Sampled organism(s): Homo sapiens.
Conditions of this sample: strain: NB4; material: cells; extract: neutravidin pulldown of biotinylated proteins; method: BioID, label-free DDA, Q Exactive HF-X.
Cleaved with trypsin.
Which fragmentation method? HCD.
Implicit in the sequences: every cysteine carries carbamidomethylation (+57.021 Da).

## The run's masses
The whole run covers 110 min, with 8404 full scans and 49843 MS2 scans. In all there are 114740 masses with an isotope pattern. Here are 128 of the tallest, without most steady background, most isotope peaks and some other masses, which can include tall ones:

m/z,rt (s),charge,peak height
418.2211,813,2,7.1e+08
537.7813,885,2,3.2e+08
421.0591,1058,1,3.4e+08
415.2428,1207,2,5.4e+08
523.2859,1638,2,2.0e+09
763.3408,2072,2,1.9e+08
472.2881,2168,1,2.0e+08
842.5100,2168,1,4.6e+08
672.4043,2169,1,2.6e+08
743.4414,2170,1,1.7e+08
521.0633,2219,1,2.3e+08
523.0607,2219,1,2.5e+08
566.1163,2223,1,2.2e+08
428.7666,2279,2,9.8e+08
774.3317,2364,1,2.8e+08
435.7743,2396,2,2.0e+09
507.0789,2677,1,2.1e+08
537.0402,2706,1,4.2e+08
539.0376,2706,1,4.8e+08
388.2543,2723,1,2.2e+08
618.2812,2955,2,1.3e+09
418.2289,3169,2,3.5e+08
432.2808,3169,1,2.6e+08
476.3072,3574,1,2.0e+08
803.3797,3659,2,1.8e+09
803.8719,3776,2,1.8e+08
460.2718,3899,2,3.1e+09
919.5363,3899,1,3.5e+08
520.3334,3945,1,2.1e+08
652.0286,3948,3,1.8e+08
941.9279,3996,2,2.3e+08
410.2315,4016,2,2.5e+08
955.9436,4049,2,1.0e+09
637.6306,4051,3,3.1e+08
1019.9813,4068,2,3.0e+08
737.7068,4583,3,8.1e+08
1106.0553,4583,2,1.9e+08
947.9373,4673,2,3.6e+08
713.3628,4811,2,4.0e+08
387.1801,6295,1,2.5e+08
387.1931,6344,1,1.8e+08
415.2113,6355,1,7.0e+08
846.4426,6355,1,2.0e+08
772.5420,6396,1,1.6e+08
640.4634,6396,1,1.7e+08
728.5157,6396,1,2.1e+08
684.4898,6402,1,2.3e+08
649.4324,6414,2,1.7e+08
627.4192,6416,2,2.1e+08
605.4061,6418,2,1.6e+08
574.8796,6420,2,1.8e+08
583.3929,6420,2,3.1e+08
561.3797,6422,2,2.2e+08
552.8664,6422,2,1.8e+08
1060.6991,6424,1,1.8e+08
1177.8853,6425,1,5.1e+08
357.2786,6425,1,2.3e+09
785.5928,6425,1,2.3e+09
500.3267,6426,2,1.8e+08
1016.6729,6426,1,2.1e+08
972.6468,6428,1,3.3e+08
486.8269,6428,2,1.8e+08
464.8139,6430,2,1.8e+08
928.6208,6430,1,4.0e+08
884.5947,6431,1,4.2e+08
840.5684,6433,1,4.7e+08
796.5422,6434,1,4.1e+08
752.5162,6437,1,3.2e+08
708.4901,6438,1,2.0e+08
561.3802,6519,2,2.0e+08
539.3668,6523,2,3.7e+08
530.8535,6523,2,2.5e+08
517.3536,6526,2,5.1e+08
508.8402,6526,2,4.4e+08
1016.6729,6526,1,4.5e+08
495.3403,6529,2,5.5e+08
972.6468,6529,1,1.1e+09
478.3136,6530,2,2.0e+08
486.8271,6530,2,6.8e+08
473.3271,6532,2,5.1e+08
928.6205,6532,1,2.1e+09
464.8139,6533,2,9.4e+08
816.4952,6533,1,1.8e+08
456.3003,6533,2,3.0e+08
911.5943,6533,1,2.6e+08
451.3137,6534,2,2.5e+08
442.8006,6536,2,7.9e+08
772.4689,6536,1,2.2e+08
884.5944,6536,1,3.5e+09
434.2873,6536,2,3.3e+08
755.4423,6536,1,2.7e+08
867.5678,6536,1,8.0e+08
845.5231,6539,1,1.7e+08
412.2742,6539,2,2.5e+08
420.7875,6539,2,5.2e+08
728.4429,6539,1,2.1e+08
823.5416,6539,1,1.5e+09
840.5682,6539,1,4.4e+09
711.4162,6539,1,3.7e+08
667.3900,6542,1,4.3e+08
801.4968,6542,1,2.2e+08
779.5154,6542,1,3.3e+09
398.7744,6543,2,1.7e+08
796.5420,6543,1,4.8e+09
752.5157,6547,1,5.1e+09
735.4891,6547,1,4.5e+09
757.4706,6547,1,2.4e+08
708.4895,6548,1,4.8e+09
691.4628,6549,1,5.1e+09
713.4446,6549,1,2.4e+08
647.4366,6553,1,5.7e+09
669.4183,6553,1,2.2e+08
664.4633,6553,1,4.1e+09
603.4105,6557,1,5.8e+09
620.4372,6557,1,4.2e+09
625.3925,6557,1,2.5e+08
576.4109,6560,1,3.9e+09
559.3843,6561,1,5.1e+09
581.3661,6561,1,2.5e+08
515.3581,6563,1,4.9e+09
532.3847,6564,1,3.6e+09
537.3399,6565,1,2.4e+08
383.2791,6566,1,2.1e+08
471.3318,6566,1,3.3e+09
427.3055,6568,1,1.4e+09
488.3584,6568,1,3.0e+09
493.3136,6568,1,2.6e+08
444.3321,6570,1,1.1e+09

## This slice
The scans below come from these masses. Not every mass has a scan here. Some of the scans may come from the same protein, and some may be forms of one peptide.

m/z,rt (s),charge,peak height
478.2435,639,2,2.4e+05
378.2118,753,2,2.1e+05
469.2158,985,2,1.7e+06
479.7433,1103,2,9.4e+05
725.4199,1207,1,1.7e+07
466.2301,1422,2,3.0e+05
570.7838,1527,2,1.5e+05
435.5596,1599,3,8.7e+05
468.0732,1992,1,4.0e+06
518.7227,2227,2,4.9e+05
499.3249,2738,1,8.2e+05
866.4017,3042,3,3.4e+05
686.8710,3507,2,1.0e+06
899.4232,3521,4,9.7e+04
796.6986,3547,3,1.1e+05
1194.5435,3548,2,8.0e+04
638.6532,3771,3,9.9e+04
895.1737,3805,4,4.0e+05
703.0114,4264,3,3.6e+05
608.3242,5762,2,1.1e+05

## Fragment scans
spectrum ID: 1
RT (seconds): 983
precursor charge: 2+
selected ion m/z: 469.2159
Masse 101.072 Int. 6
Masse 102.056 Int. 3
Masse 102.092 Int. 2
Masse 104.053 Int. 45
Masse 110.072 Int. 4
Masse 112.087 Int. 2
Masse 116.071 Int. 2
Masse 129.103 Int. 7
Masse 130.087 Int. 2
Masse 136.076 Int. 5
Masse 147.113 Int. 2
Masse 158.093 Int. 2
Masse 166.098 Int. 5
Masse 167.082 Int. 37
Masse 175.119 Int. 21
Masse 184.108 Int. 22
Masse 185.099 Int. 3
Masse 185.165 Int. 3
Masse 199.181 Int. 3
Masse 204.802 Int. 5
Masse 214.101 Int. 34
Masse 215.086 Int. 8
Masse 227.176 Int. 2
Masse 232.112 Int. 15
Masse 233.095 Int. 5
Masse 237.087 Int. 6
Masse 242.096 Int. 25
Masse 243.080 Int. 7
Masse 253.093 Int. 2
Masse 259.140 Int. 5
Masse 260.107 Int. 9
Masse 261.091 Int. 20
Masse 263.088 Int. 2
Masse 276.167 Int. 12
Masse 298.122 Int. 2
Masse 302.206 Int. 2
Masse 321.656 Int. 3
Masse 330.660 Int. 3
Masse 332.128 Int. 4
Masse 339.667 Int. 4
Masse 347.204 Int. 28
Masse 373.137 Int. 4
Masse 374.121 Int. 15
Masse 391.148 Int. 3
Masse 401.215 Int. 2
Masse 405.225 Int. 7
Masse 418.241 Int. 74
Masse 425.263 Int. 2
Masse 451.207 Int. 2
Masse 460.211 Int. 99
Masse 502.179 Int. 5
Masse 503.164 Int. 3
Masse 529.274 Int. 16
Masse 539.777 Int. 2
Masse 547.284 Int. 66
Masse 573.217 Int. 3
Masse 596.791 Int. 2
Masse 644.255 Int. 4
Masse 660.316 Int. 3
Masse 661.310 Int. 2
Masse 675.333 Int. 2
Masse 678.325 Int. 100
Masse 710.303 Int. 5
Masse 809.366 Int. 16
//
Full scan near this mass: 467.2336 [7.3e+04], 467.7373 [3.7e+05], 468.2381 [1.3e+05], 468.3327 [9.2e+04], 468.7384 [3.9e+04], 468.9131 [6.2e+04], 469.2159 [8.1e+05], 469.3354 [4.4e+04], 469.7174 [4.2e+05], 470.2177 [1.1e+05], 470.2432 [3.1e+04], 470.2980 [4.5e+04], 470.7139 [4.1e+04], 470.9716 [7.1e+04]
Hits:
1. QMMEAATR [firm]
Assignments: [(101.072, "a1"), (102.056, "immonium E"), (104.053, "immonium M"), (112.087, "immonium R-NH3"), (158.093, "y1-NH3"), (175.119, "y1"), (232.112, "a2"), (233.095, "int ME-CO"), (242.096, "b2-H2O"), (243.080, "b2-NH3"), (259.140, "y2-NH3"), (260.107, "b2"), (261.091, "int ME"), (263.088, "int MM"), (276.167, "y2"), (330.660, "y6-H2O²⁺"), (332.128, "int MEA"), (339.667, "y6²⁺"), (347.204, "y3"), (373.137, "b3-H2O"), (374.121, "b3-NH3"), (391.148, "b3"), (401.215, "y4-NH3"), (418.241, "y4"), (460.211, "prec-H2O²⁺"), (502.179, "b4-H2O"), (503.164, "b4-NH3"), (529.274, "y5-H2O"), (547.284, "y5"), (573.217, "b5-H2O"), (644.255, "b6-H2O"), (660.316, "y6-H2O"), (678.325, "y6"), (809.366, "y7")]

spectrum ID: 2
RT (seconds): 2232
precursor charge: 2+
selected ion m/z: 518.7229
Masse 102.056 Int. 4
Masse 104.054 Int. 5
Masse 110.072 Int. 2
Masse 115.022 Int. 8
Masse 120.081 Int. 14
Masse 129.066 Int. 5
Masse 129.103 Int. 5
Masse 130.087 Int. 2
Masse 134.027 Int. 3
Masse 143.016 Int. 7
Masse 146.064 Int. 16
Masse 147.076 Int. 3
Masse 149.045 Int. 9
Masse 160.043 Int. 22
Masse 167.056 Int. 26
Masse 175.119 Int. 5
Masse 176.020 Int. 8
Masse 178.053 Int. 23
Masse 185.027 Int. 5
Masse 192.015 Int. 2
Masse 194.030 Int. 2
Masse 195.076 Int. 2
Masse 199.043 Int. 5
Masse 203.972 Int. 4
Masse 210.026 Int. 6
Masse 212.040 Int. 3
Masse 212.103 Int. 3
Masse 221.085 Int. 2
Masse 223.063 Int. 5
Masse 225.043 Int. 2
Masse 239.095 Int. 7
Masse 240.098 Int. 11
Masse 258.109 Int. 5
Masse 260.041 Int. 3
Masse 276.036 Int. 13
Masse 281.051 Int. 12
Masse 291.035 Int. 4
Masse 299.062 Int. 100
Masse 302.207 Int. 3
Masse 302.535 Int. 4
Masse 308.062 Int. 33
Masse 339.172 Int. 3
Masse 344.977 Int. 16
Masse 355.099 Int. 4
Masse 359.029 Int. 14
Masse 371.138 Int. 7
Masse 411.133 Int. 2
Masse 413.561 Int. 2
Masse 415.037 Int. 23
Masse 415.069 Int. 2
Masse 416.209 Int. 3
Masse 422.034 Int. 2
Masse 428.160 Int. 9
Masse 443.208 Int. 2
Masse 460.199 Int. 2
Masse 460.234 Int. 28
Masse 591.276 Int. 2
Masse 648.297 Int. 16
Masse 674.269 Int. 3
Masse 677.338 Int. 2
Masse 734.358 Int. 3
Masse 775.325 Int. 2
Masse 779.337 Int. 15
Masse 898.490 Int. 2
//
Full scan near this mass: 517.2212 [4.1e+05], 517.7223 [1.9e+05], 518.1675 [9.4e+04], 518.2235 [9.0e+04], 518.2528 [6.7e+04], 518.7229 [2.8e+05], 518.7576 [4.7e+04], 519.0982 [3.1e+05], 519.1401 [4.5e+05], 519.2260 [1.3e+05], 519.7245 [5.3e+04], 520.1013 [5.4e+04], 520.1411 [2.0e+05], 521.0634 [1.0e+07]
Hits:
1. EQMGMPMGR [firm]
Assignments: [(102.056, "a1"), (104.054, "immonium M"), (175.119, "y1"), (240.098, "b2-H2O"), (258.109, "b2"), (371.138, "b3-H2O"), (428.160, "b4-H2O"), (443.208, "y4-NH3"), (460.234, "y4"), (591.276, "y5"), (648.297, "y6"), (674.269, "b6"), (779.337, "y7")]

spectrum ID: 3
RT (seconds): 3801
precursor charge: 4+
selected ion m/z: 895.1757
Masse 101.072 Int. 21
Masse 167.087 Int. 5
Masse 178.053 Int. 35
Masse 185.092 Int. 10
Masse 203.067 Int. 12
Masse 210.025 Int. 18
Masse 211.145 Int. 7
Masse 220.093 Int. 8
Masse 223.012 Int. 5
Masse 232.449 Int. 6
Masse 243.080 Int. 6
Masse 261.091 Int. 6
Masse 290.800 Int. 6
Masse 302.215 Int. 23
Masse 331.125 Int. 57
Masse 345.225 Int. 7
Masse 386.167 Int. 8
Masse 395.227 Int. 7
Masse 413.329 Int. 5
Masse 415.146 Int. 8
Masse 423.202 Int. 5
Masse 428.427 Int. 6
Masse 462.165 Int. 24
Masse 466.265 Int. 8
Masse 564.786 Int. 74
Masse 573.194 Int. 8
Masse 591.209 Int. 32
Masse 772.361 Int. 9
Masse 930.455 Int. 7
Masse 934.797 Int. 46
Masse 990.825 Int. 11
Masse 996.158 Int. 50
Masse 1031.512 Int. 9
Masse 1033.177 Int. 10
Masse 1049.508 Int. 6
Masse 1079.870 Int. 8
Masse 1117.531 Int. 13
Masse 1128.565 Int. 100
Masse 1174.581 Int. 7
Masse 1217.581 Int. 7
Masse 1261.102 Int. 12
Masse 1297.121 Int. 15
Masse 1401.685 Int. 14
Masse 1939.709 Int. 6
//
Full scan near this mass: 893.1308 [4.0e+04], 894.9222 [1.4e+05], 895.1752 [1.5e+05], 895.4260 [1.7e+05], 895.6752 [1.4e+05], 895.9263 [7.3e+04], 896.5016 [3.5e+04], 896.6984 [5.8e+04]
Hits:
1. SDQMEPSPLASSLSDTNKDSTGSLPGSGSTHGTSLK isolated at M+1 [good]
Assignments: [(101.072, "immonium Q"), (185.092, "int PS"), (203.067, "b2"), (211.145, "int PL"), (243.080, "int ME-H2O"), (261.091, "int ME"), (331.125, "b3"), (386.167, "int PGSGS"), (395.227, "int PSPL"), (462.165, "b4"), (466.265, "int PSPLA"), (564.786, "y12²⁺"), (573.194, "b5-H2O"), (591.209, "b5"), (934.797, "y29³⁺"), (996.158, "y31³⁺"), (1031.512, "y11"), (1117.531, "y23²⁺"), (1128.565, "y12"), (1217.581, "y25²⁺"), (1261.102, "y26²⁺"), (1401.685, "y29²⁺")]

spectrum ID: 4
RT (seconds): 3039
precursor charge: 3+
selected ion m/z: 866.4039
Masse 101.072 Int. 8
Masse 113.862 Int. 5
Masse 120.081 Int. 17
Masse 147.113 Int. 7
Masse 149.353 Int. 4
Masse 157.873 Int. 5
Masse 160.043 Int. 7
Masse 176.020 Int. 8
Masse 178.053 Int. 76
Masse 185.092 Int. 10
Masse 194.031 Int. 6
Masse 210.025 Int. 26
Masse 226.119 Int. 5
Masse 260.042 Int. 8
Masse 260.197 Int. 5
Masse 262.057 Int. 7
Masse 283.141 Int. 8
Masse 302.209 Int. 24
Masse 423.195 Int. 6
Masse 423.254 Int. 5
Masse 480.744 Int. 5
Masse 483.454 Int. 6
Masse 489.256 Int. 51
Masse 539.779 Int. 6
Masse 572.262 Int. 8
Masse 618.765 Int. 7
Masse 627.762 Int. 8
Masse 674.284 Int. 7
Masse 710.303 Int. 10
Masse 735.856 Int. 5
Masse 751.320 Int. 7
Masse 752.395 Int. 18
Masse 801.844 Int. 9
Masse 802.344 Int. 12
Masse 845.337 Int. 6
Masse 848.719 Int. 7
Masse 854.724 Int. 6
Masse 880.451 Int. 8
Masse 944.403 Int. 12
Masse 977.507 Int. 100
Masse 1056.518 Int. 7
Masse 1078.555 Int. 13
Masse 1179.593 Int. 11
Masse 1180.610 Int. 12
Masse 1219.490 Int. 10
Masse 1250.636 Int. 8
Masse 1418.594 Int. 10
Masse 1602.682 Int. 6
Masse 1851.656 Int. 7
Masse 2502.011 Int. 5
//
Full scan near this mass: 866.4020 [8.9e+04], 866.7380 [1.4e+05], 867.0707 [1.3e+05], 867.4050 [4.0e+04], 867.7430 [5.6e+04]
Hits:
1. FGGSGGMNHVSGMQATTPQGSNYALK [good]
Assignments: [(101.072, "immonium Q"), (120.081, "immonium F"), (147.113, "y1"), (226.119, "int PQ"), (260.197, "y2"), (283.141, "int PQG"), (480.744, "y9-NH3²⁺"), (489.256, "y9²⁺"), (539.779, "y10²⁺"), (674.284, "b14²⁺"), (751.320, "b16-H2O²⁺"), (752.395, "y7"), (801.844, "b17-H2O²⁺"), (802.344, "b17-H2O²⁺ iso1"), (845.337, "b9"), (880.451, "y8"), (944.403, "b10"), (977.507, "y9"), (1078.555, "y10"), (1179.593, "y11"), (1219.490, "b13"), (1250.636, "y12"), (1418.594, "b15"), (1602.682, "b17-H2O")]

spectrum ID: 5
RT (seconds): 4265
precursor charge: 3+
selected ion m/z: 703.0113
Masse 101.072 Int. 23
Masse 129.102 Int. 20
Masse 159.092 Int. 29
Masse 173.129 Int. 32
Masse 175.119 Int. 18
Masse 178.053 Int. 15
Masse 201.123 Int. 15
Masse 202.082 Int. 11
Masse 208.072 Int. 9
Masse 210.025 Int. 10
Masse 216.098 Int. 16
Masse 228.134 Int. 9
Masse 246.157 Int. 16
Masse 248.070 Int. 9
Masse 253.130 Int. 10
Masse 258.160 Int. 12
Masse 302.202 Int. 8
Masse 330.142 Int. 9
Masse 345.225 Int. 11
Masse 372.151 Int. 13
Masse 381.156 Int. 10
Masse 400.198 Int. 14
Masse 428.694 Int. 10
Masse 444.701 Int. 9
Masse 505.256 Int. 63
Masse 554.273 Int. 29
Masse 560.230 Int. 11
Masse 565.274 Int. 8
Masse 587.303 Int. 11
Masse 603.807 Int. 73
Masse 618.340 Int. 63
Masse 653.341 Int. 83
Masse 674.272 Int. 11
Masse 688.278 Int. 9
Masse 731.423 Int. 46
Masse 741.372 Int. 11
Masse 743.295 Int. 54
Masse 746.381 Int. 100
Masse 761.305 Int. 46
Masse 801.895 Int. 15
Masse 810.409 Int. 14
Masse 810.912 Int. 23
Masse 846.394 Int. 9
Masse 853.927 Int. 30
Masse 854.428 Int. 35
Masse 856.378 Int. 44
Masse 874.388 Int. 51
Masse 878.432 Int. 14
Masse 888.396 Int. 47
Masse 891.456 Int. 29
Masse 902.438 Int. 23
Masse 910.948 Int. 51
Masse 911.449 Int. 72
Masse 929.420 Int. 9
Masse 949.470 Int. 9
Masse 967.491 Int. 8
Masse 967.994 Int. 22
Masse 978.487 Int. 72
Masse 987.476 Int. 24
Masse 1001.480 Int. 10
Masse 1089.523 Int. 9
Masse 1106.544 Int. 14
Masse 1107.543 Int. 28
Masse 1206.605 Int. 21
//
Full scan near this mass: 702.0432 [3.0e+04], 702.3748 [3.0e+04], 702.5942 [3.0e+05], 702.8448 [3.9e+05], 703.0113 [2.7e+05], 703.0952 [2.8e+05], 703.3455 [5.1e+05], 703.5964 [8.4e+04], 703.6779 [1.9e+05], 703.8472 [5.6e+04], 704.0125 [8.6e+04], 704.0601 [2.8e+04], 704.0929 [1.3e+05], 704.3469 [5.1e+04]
Hits:
1. SIKEEGEDLQSCLICVAR [firm]
Assignments: [(101.072, "immonium Q"), (173.129, "a2"), (175.119, "y1"), (201.123, "b2"), (246.157, "y2"), (253.130, "y4²⁺"), (345.225, "y3"), (444.701, "b8²⁺"), (505.256, "y4"), (565.274, "b10²⁺"), (587.303, "b5"), (618.340, "y5"), (731.423, "y6"), (801.895, "b14²⁺"), (888.396, "b8"), (891.456, "y7"), (978.487, "y8"), (1001.480, "b9"), (1089.523, "y9-NH3"), (1106.544, "y9")]

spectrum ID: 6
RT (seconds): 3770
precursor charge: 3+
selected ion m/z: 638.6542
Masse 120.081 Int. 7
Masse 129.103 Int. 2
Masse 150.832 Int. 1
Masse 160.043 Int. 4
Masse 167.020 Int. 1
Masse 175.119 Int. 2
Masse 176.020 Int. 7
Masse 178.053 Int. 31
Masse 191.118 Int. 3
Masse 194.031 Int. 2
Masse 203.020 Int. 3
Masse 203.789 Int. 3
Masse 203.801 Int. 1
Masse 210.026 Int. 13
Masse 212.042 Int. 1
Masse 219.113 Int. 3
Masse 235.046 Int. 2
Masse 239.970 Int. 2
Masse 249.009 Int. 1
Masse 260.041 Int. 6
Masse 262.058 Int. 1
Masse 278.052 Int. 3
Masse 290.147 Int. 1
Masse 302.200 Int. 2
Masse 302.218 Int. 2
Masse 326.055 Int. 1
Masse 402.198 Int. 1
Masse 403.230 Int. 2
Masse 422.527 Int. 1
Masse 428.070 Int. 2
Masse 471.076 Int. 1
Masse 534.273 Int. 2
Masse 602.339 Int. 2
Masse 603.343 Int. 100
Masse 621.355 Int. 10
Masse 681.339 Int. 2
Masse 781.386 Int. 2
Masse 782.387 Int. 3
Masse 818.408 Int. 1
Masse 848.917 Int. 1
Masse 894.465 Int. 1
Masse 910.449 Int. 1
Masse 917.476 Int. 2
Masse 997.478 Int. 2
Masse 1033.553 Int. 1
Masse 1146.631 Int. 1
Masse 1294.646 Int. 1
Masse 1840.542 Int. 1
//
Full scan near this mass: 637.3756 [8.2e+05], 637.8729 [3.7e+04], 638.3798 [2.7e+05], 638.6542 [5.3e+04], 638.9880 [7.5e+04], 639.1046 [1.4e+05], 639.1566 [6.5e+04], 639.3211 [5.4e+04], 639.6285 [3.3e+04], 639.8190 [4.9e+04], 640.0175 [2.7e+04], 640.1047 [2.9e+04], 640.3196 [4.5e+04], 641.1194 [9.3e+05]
Hits:
1. FAASKDPTVSQTFMLDR [good]
Assignments: [(120.081, "immonium F"), (175.119, "y1"), (191.118, "a2"), (219.113, "b2"), (290.147, "b3"), (403.230, "y3"), (534.273, "y4"), (681.339, "y5"), (782.387, "y6"), (818.408, "b8"), (910.449, "y7"), (917.476, "b9"), (997.478, "y8"), (1294.646, "y11")]

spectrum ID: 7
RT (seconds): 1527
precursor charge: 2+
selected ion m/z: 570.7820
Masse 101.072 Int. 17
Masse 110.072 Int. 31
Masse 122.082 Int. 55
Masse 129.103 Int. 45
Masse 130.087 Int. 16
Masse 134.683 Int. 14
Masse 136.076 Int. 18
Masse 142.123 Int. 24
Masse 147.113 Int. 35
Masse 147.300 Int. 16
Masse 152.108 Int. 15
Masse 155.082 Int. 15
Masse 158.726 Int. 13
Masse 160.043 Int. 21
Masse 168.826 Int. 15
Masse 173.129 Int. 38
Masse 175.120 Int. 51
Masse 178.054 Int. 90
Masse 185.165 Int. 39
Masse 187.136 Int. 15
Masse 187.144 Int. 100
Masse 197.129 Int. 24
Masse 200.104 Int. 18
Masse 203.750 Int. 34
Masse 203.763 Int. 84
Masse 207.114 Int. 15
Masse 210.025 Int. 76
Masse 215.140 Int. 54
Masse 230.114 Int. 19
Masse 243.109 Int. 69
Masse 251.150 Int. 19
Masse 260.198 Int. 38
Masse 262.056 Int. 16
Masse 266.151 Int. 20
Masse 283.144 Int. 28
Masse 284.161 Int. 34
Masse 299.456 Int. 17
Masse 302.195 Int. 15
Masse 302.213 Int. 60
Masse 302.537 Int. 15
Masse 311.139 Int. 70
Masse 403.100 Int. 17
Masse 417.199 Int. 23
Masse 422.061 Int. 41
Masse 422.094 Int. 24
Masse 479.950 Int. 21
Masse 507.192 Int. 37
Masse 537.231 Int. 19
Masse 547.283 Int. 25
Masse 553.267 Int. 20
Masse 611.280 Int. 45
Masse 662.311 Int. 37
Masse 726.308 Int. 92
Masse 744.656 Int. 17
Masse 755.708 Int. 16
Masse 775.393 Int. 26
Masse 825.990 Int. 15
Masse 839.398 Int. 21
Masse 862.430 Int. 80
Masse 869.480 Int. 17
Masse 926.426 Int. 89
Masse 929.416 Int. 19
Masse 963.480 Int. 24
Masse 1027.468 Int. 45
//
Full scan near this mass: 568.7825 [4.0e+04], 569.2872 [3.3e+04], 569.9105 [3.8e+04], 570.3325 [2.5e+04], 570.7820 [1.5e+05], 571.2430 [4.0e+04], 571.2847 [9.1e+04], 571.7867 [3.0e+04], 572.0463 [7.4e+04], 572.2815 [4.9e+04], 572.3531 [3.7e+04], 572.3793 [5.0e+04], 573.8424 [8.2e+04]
Hits:
1. ITSLDTSTM[Oxidation]R [firm]
Assignments: [(175.120, "y1"), (187.144, "a2"), (197.129, "b2-H2O"), (215.140, "b2"), (284.161, "b3-H2O"), (417.199, "int TSLD"), (547.283, "y5-CH4SO"), (611.280, "y5"), (662.311, "y6-CH4SO"), (726.308, "y6"), (775.393, "y7-CH4SO"), (839.398, "y7"), (862.430, "y8-CH4SO"), (926.426, "y8"), (963.480, "y9-CH4SO"), (1027.468, "y9")]

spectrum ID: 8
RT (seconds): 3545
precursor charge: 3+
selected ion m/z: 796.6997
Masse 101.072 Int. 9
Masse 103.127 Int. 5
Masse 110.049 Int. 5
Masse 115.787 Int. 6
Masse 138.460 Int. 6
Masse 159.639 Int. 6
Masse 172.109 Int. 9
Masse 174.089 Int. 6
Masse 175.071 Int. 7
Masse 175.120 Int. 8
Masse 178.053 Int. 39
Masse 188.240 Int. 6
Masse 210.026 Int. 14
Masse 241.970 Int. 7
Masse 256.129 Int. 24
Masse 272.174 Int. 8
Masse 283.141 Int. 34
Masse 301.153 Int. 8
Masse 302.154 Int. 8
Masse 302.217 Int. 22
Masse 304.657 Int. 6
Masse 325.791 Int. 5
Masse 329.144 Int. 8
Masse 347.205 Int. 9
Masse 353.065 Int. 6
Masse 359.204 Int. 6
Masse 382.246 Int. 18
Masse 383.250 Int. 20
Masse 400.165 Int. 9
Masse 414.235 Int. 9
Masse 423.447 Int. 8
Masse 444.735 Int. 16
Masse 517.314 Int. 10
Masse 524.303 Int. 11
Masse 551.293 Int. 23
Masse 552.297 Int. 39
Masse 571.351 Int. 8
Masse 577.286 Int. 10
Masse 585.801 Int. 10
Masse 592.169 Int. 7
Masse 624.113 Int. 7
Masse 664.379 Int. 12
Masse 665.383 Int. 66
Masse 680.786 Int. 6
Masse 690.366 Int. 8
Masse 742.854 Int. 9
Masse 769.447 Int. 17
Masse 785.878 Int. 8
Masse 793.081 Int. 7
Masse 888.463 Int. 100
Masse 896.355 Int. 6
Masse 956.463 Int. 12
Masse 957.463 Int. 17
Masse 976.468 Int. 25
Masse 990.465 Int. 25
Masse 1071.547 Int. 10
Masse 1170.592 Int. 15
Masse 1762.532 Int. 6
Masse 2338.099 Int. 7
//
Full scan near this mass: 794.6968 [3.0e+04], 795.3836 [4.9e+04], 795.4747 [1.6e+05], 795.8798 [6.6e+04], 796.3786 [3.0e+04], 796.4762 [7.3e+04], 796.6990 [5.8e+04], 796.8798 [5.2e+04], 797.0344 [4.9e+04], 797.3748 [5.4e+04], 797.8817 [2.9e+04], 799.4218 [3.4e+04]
Hits:
1. MNSPSQSSPGMNPGQPTSMLSPR [good]
Assignments: [(101.072, "immonium Q"), (175.120, "y1"), (272.174, "y2"), (283.141, "int PGQ"), (329.144, "int SSPG"), (359.204, "y3"), (400.165, "int PGMN"), (444.735, "y8²⁺"), (577.286, "y11-NH3²⁺"), (585.801, "y11²⁺"), (690.366, "y6"), (888.463, "y8"), (1170.592, "y11")]

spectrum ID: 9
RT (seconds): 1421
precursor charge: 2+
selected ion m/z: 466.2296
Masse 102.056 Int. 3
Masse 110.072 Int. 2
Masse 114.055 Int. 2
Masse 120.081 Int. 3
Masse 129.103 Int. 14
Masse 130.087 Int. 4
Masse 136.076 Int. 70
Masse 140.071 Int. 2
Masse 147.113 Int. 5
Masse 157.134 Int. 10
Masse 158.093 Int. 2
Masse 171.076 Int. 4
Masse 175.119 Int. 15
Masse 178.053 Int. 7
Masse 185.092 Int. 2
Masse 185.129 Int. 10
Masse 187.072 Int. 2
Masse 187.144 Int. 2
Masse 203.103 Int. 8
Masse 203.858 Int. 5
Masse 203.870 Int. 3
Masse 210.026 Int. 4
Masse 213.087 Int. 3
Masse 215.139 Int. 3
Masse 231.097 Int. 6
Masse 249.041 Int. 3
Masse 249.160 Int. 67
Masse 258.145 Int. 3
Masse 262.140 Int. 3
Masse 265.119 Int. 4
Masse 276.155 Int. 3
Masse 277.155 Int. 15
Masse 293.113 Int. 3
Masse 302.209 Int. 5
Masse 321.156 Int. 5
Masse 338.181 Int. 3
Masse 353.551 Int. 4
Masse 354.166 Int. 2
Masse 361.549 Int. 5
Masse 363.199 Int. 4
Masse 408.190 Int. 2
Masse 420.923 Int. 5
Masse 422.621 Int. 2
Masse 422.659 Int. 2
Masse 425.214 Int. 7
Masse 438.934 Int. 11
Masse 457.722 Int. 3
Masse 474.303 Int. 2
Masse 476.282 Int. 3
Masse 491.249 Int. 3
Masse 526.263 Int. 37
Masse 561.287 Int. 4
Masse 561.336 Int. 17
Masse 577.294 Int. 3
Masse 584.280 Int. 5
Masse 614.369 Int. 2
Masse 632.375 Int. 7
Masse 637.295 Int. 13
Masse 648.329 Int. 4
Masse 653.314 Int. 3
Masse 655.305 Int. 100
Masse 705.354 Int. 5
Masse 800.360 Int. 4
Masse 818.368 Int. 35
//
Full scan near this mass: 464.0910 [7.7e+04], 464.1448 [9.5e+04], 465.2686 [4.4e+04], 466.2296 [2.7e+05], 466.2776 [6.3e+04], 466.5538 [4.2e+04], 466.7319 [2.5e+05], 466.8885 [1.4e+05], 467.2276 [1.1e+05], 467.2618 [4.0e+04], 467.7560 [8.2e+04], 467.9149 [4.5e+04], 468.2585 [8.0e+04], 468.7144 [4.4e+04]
Hits:
1. LYETSYR [firm]
Assignments: [(102.056, "immonium E"), (136.076, "immonium Y"), (158.093, "y1-NH3"), (175.119, "y1"), (203.103, "int ET-CO"), (213.087, "int ET-H2O"), (231.097, "int ET"), (249.160, "a2"), (265.119, "int YE-CO"), (277.155, "b2"), (293.113, "int YE"), (321.156, "y2-NH3"), (338.181, "y2"), (408.190, "y3-NH3"), (425.214, "y3"), (526.263, "y4"), (637.295, "y5-H2O"), (655.305, "y5"), (800.360, "y6-H2O"), (818.368, "y6")]

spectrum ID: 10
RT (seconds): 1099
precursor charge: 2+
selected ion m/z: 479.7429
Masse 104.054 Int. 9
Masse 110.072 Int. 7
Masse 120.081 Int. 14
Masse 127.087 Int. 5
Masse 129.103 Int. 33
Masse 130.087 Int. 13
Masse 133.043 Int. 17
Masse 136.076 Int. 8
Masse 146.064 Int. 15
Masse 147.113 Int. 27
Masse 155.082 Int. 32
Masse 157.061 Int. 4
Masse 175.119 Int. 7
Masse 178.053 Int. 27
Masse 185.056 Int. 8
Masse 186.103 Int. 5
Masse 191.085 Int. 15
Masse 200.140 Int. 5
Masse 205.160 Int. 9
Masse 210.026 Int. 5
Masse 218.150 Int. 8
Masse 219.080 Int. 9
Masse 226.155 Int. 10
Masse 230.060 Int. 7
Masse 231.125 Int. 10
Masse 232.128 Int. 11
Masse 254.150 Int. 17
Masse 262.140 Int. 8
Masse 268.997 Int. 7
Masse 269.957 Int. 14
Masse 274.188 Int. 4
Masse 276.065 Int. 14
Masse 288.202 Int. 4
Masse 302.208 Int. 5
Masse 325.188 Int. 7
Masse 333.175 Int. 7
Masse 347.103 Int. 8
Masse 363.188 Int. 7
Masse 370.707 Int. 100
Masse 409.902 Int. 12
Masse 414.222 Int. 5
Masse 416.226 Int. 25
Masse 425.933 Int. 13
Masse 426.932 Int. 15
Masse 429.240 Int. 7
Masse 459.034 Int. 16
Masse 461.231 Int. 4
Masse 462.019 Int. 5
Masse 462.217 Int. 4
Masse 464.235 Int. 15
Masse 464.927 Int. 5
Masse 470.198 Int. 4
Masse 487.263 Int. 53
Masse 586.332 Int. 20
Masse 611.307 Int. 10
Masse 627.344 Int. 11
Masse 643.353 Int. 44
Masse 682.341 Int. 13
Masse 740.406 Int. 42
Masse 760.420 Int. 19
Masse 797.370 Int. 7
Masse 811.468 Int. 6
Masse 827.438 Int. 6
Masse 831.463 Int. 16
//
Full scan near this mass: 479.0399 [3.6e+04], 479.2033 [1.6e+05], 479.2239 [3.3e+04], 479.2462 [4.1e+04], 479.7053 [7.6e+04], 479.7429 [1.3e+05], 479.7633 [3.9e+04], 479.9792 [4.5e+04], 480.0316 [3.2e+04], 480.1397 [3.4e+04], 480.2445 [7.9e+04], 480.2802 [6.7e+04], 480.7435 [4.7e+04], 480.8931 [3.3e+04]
Hits:
1. MSPGVAGSPR [firm]
Assignments: [(104.054, "immonium M"), (175.119, "y1"), (191.085, "a2"), (219.080, "b2"), (254.150, "int PGV"), (325.188, "int PGVA"), (370.707, "y8²⁺"), (414.222, "y9²⁺"), (416.226, "y4"), (487.263, "y5"), (586.332, "y6"), (643.353, "y7"), (740.406, "y8"), (827.438, "y9")]

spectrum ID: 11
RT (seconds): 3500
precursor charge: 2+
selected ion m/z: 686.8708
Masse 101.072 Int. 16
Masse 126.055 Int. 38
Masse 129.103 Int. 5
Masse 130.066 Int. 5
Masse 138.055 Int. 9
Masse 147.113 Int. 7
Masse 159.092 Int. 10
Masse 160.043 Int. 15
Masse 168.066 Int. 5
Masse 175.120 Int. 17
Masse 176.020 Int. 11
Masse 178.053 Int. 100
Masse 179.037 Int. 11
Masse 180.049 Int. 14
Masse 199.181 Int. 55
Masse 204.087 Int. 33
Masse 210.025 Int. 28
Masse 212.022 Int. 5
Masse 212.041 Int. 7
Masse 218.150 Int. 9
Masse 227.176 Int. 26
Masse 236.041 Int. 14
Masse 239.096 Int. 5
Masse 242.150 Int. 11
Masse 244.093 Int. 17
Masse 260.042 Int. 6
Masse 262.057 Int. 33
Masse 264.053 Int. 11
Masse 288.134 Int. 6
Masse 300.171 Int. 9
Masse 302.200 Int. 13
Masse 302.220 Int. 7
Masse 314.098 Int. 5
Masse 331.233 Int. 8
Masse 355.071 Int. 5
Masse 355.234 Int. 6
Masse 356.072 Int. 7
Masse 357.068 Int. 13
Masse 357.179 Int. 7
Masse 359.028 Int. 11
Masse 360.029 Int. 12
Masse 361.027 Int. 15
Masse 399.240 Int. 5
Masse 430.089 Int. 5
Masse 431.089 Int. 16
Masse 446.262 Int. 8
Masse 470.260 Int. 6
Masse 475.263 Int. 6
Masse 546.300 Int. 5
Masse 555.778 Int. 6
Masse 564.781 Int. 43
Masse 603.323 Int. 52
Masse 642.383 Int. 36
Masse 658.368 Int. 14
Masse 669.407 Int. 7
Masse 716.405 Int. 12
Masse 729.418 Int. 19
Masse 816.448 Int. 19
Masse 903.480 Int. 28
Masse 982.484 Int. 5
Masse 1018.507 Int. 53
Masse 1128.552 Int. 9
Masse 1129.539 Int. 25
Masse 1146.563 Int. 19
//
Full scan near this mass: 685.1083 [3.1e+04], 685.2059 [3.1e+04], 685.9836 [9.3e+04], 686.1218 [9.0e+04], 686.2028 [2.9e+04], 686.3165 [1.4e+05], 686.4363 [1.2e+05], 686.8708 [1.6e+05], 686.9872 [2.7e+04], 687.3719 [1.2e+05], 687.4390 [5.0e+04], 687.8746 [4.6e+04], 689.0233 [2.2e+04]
Hits:
1. LLQDSSSPVDLAK [firm]
Assignments: [(101.072, "immonium Q"), (129.103, "y1-H2O"), (147.113, "y1"), (199.181, "a2"), (218.150, "y2"), (227.176, "b2"), (331.233, "y3"), (355.234, "b3"), (357.179, "int LQD"), (446.262, "y4"), (470.260, "b4"), (564.781, "y11-H2O²⁺"), (642.383, "y6"), (729.418, "y7"), (816.448, "y8"), (903.480, "y9"), (1018.507, "y10"), (1128.552, "y11-H2O"), (1129.539, "y11-NH3"), (1146.563, "y11")]

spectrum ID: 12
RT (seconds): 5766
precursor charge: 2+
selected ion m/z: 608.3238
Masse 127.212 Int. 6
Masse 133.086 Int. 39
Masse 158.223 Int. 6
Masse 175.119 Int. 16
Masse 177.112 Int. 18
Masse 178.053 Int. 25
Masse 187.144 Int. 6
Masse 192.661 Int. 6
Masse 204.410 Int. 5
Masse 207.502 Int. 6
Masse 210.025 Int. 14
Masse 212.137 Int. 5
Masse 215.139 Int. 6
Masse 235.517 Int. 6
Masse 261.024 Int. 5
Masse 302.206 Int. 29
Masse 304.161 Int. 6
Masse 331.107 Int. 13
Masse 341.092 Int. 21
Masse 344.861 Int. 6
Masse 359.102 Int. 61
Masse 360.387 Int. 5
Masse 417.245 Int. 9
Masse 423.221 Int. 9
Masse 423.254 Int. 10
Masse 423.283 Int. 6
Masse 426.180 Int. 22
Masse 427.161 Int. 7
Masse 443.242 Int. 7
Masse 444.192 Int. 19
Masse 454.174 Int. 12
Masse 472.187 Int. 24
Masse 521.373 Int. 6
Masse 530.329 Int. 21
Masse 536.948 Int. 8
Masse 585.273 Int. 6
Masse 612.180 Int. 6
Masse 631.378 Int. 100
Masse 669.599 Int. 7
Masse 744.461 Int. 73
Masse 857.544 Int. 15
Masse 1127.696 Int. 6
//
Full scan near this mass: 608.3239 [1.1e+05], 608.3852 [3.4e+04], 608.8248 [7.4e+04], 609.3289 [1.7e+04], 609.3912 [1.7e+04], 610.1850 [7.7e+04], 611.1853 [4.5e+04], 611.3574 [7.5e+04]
Hits:
1. CN[Ammonia-loss]TLITLIER [fair]
Assignments: [(175.119, "y1"), (187.144, "int TL-CO"), (215.139, "int TL"), (304.161, "y2"), (331.107, "a3"), (341.092, "b3-H2O"), (359.102, "b3"), (417.245, "y3"), (444.192, "a4"), (454.174, "b4-H2O"), (472.187, "b4"), (530.329, "y4"), (585.273, "b5"), (631.378, "y5"), (744.461, "y6"), (857.544, "y7")]

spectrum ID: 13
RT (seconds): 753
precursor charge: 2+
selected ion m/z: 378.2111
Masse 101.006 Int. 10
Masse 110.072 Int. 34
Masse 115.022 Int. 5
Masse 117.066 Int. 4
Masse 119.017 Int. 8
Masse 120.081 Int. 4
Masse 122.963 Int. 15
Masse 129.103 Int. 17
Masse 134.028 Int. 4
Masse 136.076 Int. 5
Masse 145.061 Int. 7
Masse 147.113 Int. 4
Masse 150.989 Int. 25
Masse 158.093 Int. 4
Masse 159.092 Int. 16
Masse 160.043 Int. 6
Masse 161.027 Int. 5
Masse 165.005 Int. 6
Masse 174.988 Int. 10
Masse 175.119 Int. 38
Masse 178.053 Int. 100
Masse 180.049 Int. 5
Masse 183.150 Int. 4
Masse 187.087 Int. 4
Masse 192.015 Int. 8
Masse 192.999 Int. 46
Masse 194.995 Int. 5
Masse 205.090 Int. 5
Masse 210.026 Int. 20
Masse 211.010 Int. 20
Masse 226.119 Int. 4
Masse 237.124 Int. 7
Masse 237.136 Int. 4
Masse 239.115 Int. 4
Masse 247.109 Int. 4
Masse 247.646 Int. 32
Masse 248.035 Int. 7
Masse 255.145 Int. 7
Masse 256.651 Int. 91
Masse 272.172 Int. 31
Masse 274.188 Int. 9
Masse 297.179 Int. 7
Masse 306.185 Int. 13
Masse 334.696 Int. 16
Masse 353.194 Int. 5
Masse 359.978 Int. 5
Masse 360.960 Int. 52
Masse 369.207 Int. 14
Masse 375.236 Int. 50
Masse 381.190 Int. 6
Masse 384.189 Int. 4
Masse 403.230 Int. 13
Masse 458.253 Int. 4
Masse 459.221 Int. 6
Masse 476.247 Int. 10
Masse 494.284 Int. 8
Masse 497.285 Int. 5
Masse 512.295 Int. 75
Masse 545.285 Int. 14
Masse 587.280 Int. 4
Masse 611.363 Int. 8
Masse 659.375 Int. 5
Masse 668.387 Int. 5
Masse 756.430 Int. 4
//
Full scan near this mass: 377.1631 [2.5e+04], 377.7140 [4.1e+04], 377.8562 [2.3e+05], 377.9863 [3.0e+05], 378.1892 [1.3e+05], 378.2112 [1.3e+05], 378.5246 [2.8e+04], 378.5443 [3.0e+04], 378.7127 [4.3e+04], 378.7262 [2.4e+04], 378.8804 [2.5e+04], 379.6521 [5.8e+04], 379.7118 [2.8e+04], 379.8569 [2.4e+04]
Hits:
1. SGVHTVR [firm]
Assignments: [(110.072, "immonium H"), (117.066, "a2"), (145.061, "b2"), (158.093, "y1-NH3"), (175.119, "y1"), (226.119, "b3-H2O"), (237.136, "int VH"), (239.115, "int HT"), (247.646, "y4-H2O²⁺"), (256.651, "y4²⁺"), (274.188, "y2"), (297.179, "y5-H2O²⁺"), (306.185, "y5²⁺"), (334.696, "y6²⁺"), (353.194, "a4"), (369.207, "prec-H2O²⁺"), (375.236, "y3"), (381.190, "b4"), (494.284, "y4-H2O"), (512.295, "y4"), (611.363, "y5"), (668.387, "y6")]

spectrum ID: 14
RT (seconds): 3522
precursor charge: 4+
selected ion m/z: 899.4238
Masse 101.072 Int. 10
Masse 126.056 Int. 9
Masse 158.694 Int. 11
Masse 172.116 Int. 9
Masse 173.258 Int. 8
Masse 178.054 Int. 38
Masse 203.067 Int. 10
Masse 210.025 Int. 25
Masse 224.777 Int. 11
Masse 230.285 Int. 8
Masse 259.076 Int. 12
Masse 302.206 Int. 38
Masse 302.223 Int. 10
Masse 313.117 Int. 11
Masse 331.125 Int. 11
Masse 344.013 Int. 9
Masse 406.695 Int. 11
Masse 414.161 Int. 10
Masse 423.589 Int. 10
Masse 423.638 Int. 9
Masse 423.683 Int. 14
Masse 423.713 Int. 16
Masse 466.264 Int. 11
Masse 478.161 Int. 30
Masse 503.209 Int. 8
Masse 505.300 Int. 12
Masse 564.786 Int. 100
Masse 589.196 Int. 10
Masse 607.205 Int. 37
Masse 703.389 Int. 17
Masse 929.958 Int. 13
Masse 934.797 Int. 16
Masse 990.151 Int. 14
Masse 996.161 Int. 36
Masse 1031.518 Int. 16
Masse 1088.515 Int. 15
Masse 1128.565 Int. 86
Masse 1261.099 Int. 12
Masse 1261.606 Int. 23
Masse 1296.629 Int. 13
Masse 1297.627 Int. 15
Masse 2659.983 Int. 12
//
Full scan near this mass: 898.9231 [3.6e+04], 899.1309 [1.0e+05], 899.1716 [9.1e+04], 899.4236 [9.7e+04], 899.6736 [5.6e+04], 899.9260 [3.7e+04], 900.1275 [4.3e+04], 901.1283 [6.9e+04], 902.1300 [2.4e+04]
Hits:
1. SDQM[Oxidation]EPSPLASSLSDTNKDSTGSLPGSGSTHGTSLK isolated at M+2 [good]
Assignments: [(101.072, "immonium Q"), (203.067, "b2"), (313.117, "b3-H2O"), (331.125, "b3"), (414.161, "b4-CH4SO"), (466.264, "int PSPLA"), (478.161, "b4"), (505.300, "y5"), (564.786, "y12²⁺"), (589.196, "b5-H2O"), (607.205, "b5"), (934.797, "y29³⁺"), (996.161, "y31³⁺"), (1031.518, "y11"), (1128.565, "y12"), (1261.099, "y26²⁺"), (1261.606, "y26²⁺ iso1"), (1296.629, "y27²⁺")]

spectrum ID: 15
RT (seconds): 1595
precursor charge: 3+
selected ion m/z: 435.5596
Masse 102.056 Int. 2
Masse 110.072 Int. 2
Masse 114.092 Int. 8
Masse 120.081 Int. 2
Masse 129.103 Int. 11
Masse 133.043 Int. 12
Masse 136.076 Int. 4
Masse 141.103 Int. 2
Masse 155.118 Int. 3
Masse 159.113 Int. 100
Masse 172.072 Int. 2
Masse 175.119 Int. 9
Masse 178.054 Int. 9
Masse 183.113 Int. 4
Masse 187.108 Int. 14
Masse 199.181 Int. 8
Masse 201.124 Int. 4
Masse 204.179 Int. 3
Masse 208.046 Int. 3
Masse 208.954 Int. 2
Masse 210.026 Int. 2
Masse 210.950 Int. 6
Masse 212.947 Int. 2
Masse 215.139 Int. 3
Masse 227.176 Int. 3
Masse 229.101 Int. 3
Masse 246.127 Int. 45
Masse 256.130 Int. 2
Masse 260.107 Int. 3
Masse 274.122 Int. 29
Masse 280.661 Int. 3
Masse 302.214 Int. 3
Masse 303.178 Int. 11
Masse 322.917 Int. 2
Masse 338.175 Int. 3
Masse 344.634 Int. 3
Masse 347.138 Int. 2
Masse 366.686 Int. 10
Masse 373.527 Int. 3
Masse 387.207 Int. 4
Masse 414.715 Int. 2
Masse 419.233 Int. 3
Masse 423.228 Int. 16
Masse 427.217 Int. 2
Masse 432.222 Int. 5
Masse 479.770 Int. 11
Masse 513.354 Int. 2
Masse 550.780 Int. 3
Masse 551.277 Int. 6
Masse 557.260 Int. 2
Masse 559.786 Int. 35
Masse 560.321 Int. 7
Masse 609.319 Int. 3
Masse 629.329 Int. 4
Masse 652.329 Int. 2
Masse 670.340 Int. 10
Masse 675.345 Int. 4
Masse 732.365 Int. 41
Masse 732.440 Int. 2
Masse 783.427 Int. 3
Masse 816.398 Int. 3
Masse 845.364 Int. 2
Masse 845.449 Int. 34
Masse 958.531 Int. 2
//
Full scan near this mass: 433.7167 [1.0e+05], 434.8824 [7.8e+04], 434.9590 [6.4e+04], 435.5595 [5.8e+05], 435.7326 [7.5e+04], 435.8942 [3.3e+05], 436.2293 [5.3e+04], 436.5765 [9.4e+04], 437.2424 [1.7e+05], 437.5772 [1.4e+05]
Hits:
1. SVCLIGDKEQR [firm]
Assignments: [(102.056, "immonium E"), (133.043, "immonium C(cam)"), (159.113, "a2"), (175.119, "y1"), (187.108, "b2"), (199.181, "int LI-CO"), (227.176, "int LI"), (246.127, "int CL-CO"), (260.107, "int VC"), (274.122, "int CL"), (280.661, "y4²⁺"), (303.178, "y2"), (338.175, "y5²⁺"), (347.138, "b3"), (366.686, "y6²⁺"), (373.527, "y9³⁺"), (387.207, "int CLI"), (414.715, "y7-NH3²⁺"), (423.228, "y7²⁺"), (432.222, "y3"), (479.770, "y8²⁺"), (550.780, "y9-H2O²⁺"), (551.277, "y9-NH3²⁺"), (559.786, "y9²⁺"), (560.321, "y4"), (609.319, "y10²⁺"), (675.345, "y5"), (732.365, "y6"), (845.449, "y7"), (958.531, "y8")]

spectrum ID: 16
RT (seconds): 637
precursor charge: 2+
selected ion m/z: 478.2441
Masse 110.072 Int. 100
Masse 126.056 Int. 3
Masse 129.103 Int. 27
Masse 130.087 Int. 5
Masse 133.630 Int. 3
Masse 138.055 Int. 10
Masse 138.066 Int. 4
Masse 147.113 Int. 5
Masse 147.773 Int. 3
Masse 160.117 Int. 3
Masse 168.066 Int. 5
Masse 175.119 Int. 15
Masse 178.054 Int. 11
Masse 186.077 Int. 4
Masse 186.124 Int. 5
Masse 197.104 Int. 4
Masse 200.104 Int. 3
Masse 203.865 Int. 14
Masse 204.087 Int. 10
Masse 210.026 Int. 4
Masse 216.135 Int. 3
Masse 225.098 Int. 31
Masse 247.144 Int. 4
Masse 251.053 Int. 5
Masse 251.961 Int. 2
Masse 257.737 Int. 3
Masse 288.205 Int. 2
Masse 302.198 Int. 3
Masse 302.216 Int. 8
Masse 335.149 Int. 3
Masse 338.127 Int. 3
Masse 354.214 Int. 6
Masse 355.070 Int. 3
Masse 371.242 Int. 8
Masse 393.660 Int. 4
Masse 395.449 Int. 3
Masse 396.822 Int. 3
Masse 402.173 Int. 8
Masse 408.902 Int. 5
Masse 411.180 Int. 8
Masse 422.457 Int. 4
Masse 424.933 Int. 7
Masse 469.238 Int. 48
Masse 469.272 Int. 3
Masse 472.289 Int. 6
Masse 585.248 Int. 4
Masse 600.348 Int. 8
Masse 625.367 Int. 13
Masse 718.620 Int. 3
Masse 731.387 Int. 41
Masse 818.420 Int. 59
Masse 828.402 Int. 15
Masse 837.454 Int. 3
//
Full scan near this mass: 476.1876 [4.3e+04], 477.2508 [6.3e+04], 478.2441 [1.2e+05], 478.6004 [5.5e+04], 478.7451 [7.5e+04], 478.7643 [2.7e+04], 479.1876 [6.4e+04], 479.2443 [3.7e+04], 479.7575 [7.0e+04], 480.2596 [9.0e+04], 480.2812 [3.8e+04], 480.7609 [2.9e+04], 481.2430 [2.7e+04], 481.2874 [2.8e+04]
Hits:
1. HSMQTPVR [firm]
Assignments: [(110.072, "immonium H"), (175.119, "y1"), (197.104, "a2"), (225.098, "b2"), (338.127, "b3-H2O"), (354.214, "y3-NH3"), (371.242, "y3"), (469.238, "prec-H2O²⁺"), (472.289, "y4"), (585.248, "b5"), (600.348, "y5"), (731.387, "y6"), (818.420, "y7")]

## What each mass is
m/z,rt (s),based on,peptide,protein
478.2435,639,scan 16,HSMQTPVR,GTF3C4
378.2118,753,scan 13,SGVHTVR,EIF2S3 (or a close relative)
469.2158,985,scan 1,QMMEAATR,PRPF3
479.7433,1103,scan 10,MSPGVAGSPR,NCOA2
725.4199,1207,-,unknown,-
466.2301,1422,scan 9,LYETSYR,GTF3C4
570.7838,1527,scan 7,ITSLDTSTM[Oxidation]R,NCOA2
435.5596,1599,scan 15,SVCLIGDKEQR,SMARCA5
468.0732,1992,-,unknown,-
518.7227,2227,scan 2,EQMGMPMGR,NCOA2
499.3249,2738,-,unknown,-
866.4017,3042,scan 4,FGGSGGMNHVSGMQATTPQGSNYALK,NCOA2
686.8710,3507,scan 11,LLQDSSSPVDLAK,NCOA2
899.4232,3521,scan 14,SDQM[Oxidation]EPSPLASSLSDTNKDSTGSLPGSGSTHGTSLK isolated at M+2,NCOA2
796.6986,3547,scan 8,MNSPSQSSPGMNPGQPTSMLSPR,NCOA2
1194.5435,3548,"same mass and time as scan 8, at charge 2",MNSPSQSSPGMNPGQPTSMLSPR,NCOA2
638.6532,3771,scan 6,FAASKDPTVSQTFMLDR,GTF3C4
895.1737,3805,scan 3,SDQMEPSPLASSLSDTNKDSTGSLPGSGSTHGTSLK isolated at M+1,NCOA2
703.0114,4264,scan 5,SIKEEGEDLQSCLICVAR,NCOA2
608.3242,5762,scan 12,CN[Ammonia-loss]TLITLIER (uncertain),"SMARCA5, if the peptide is right"

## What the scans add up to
- Scans 2, 3, 4, 5, 7, 8, 10, 11 and 14: 8 peptides of Nuclear receptor coactivator 2 (NCOA2, Q15596). These scans cover residues 237-254, 280-289, 432-489, 492-501, 649-684 and 693-705 of its 1464 residues.
- Scans 6, 9 and 16: 3 peptides of General transcription factor 3C polypeptide 4 (GTF3C4, Q9UKN8). These scans cover residues 133-149, 216-222 and 243-250 of its 822 residues.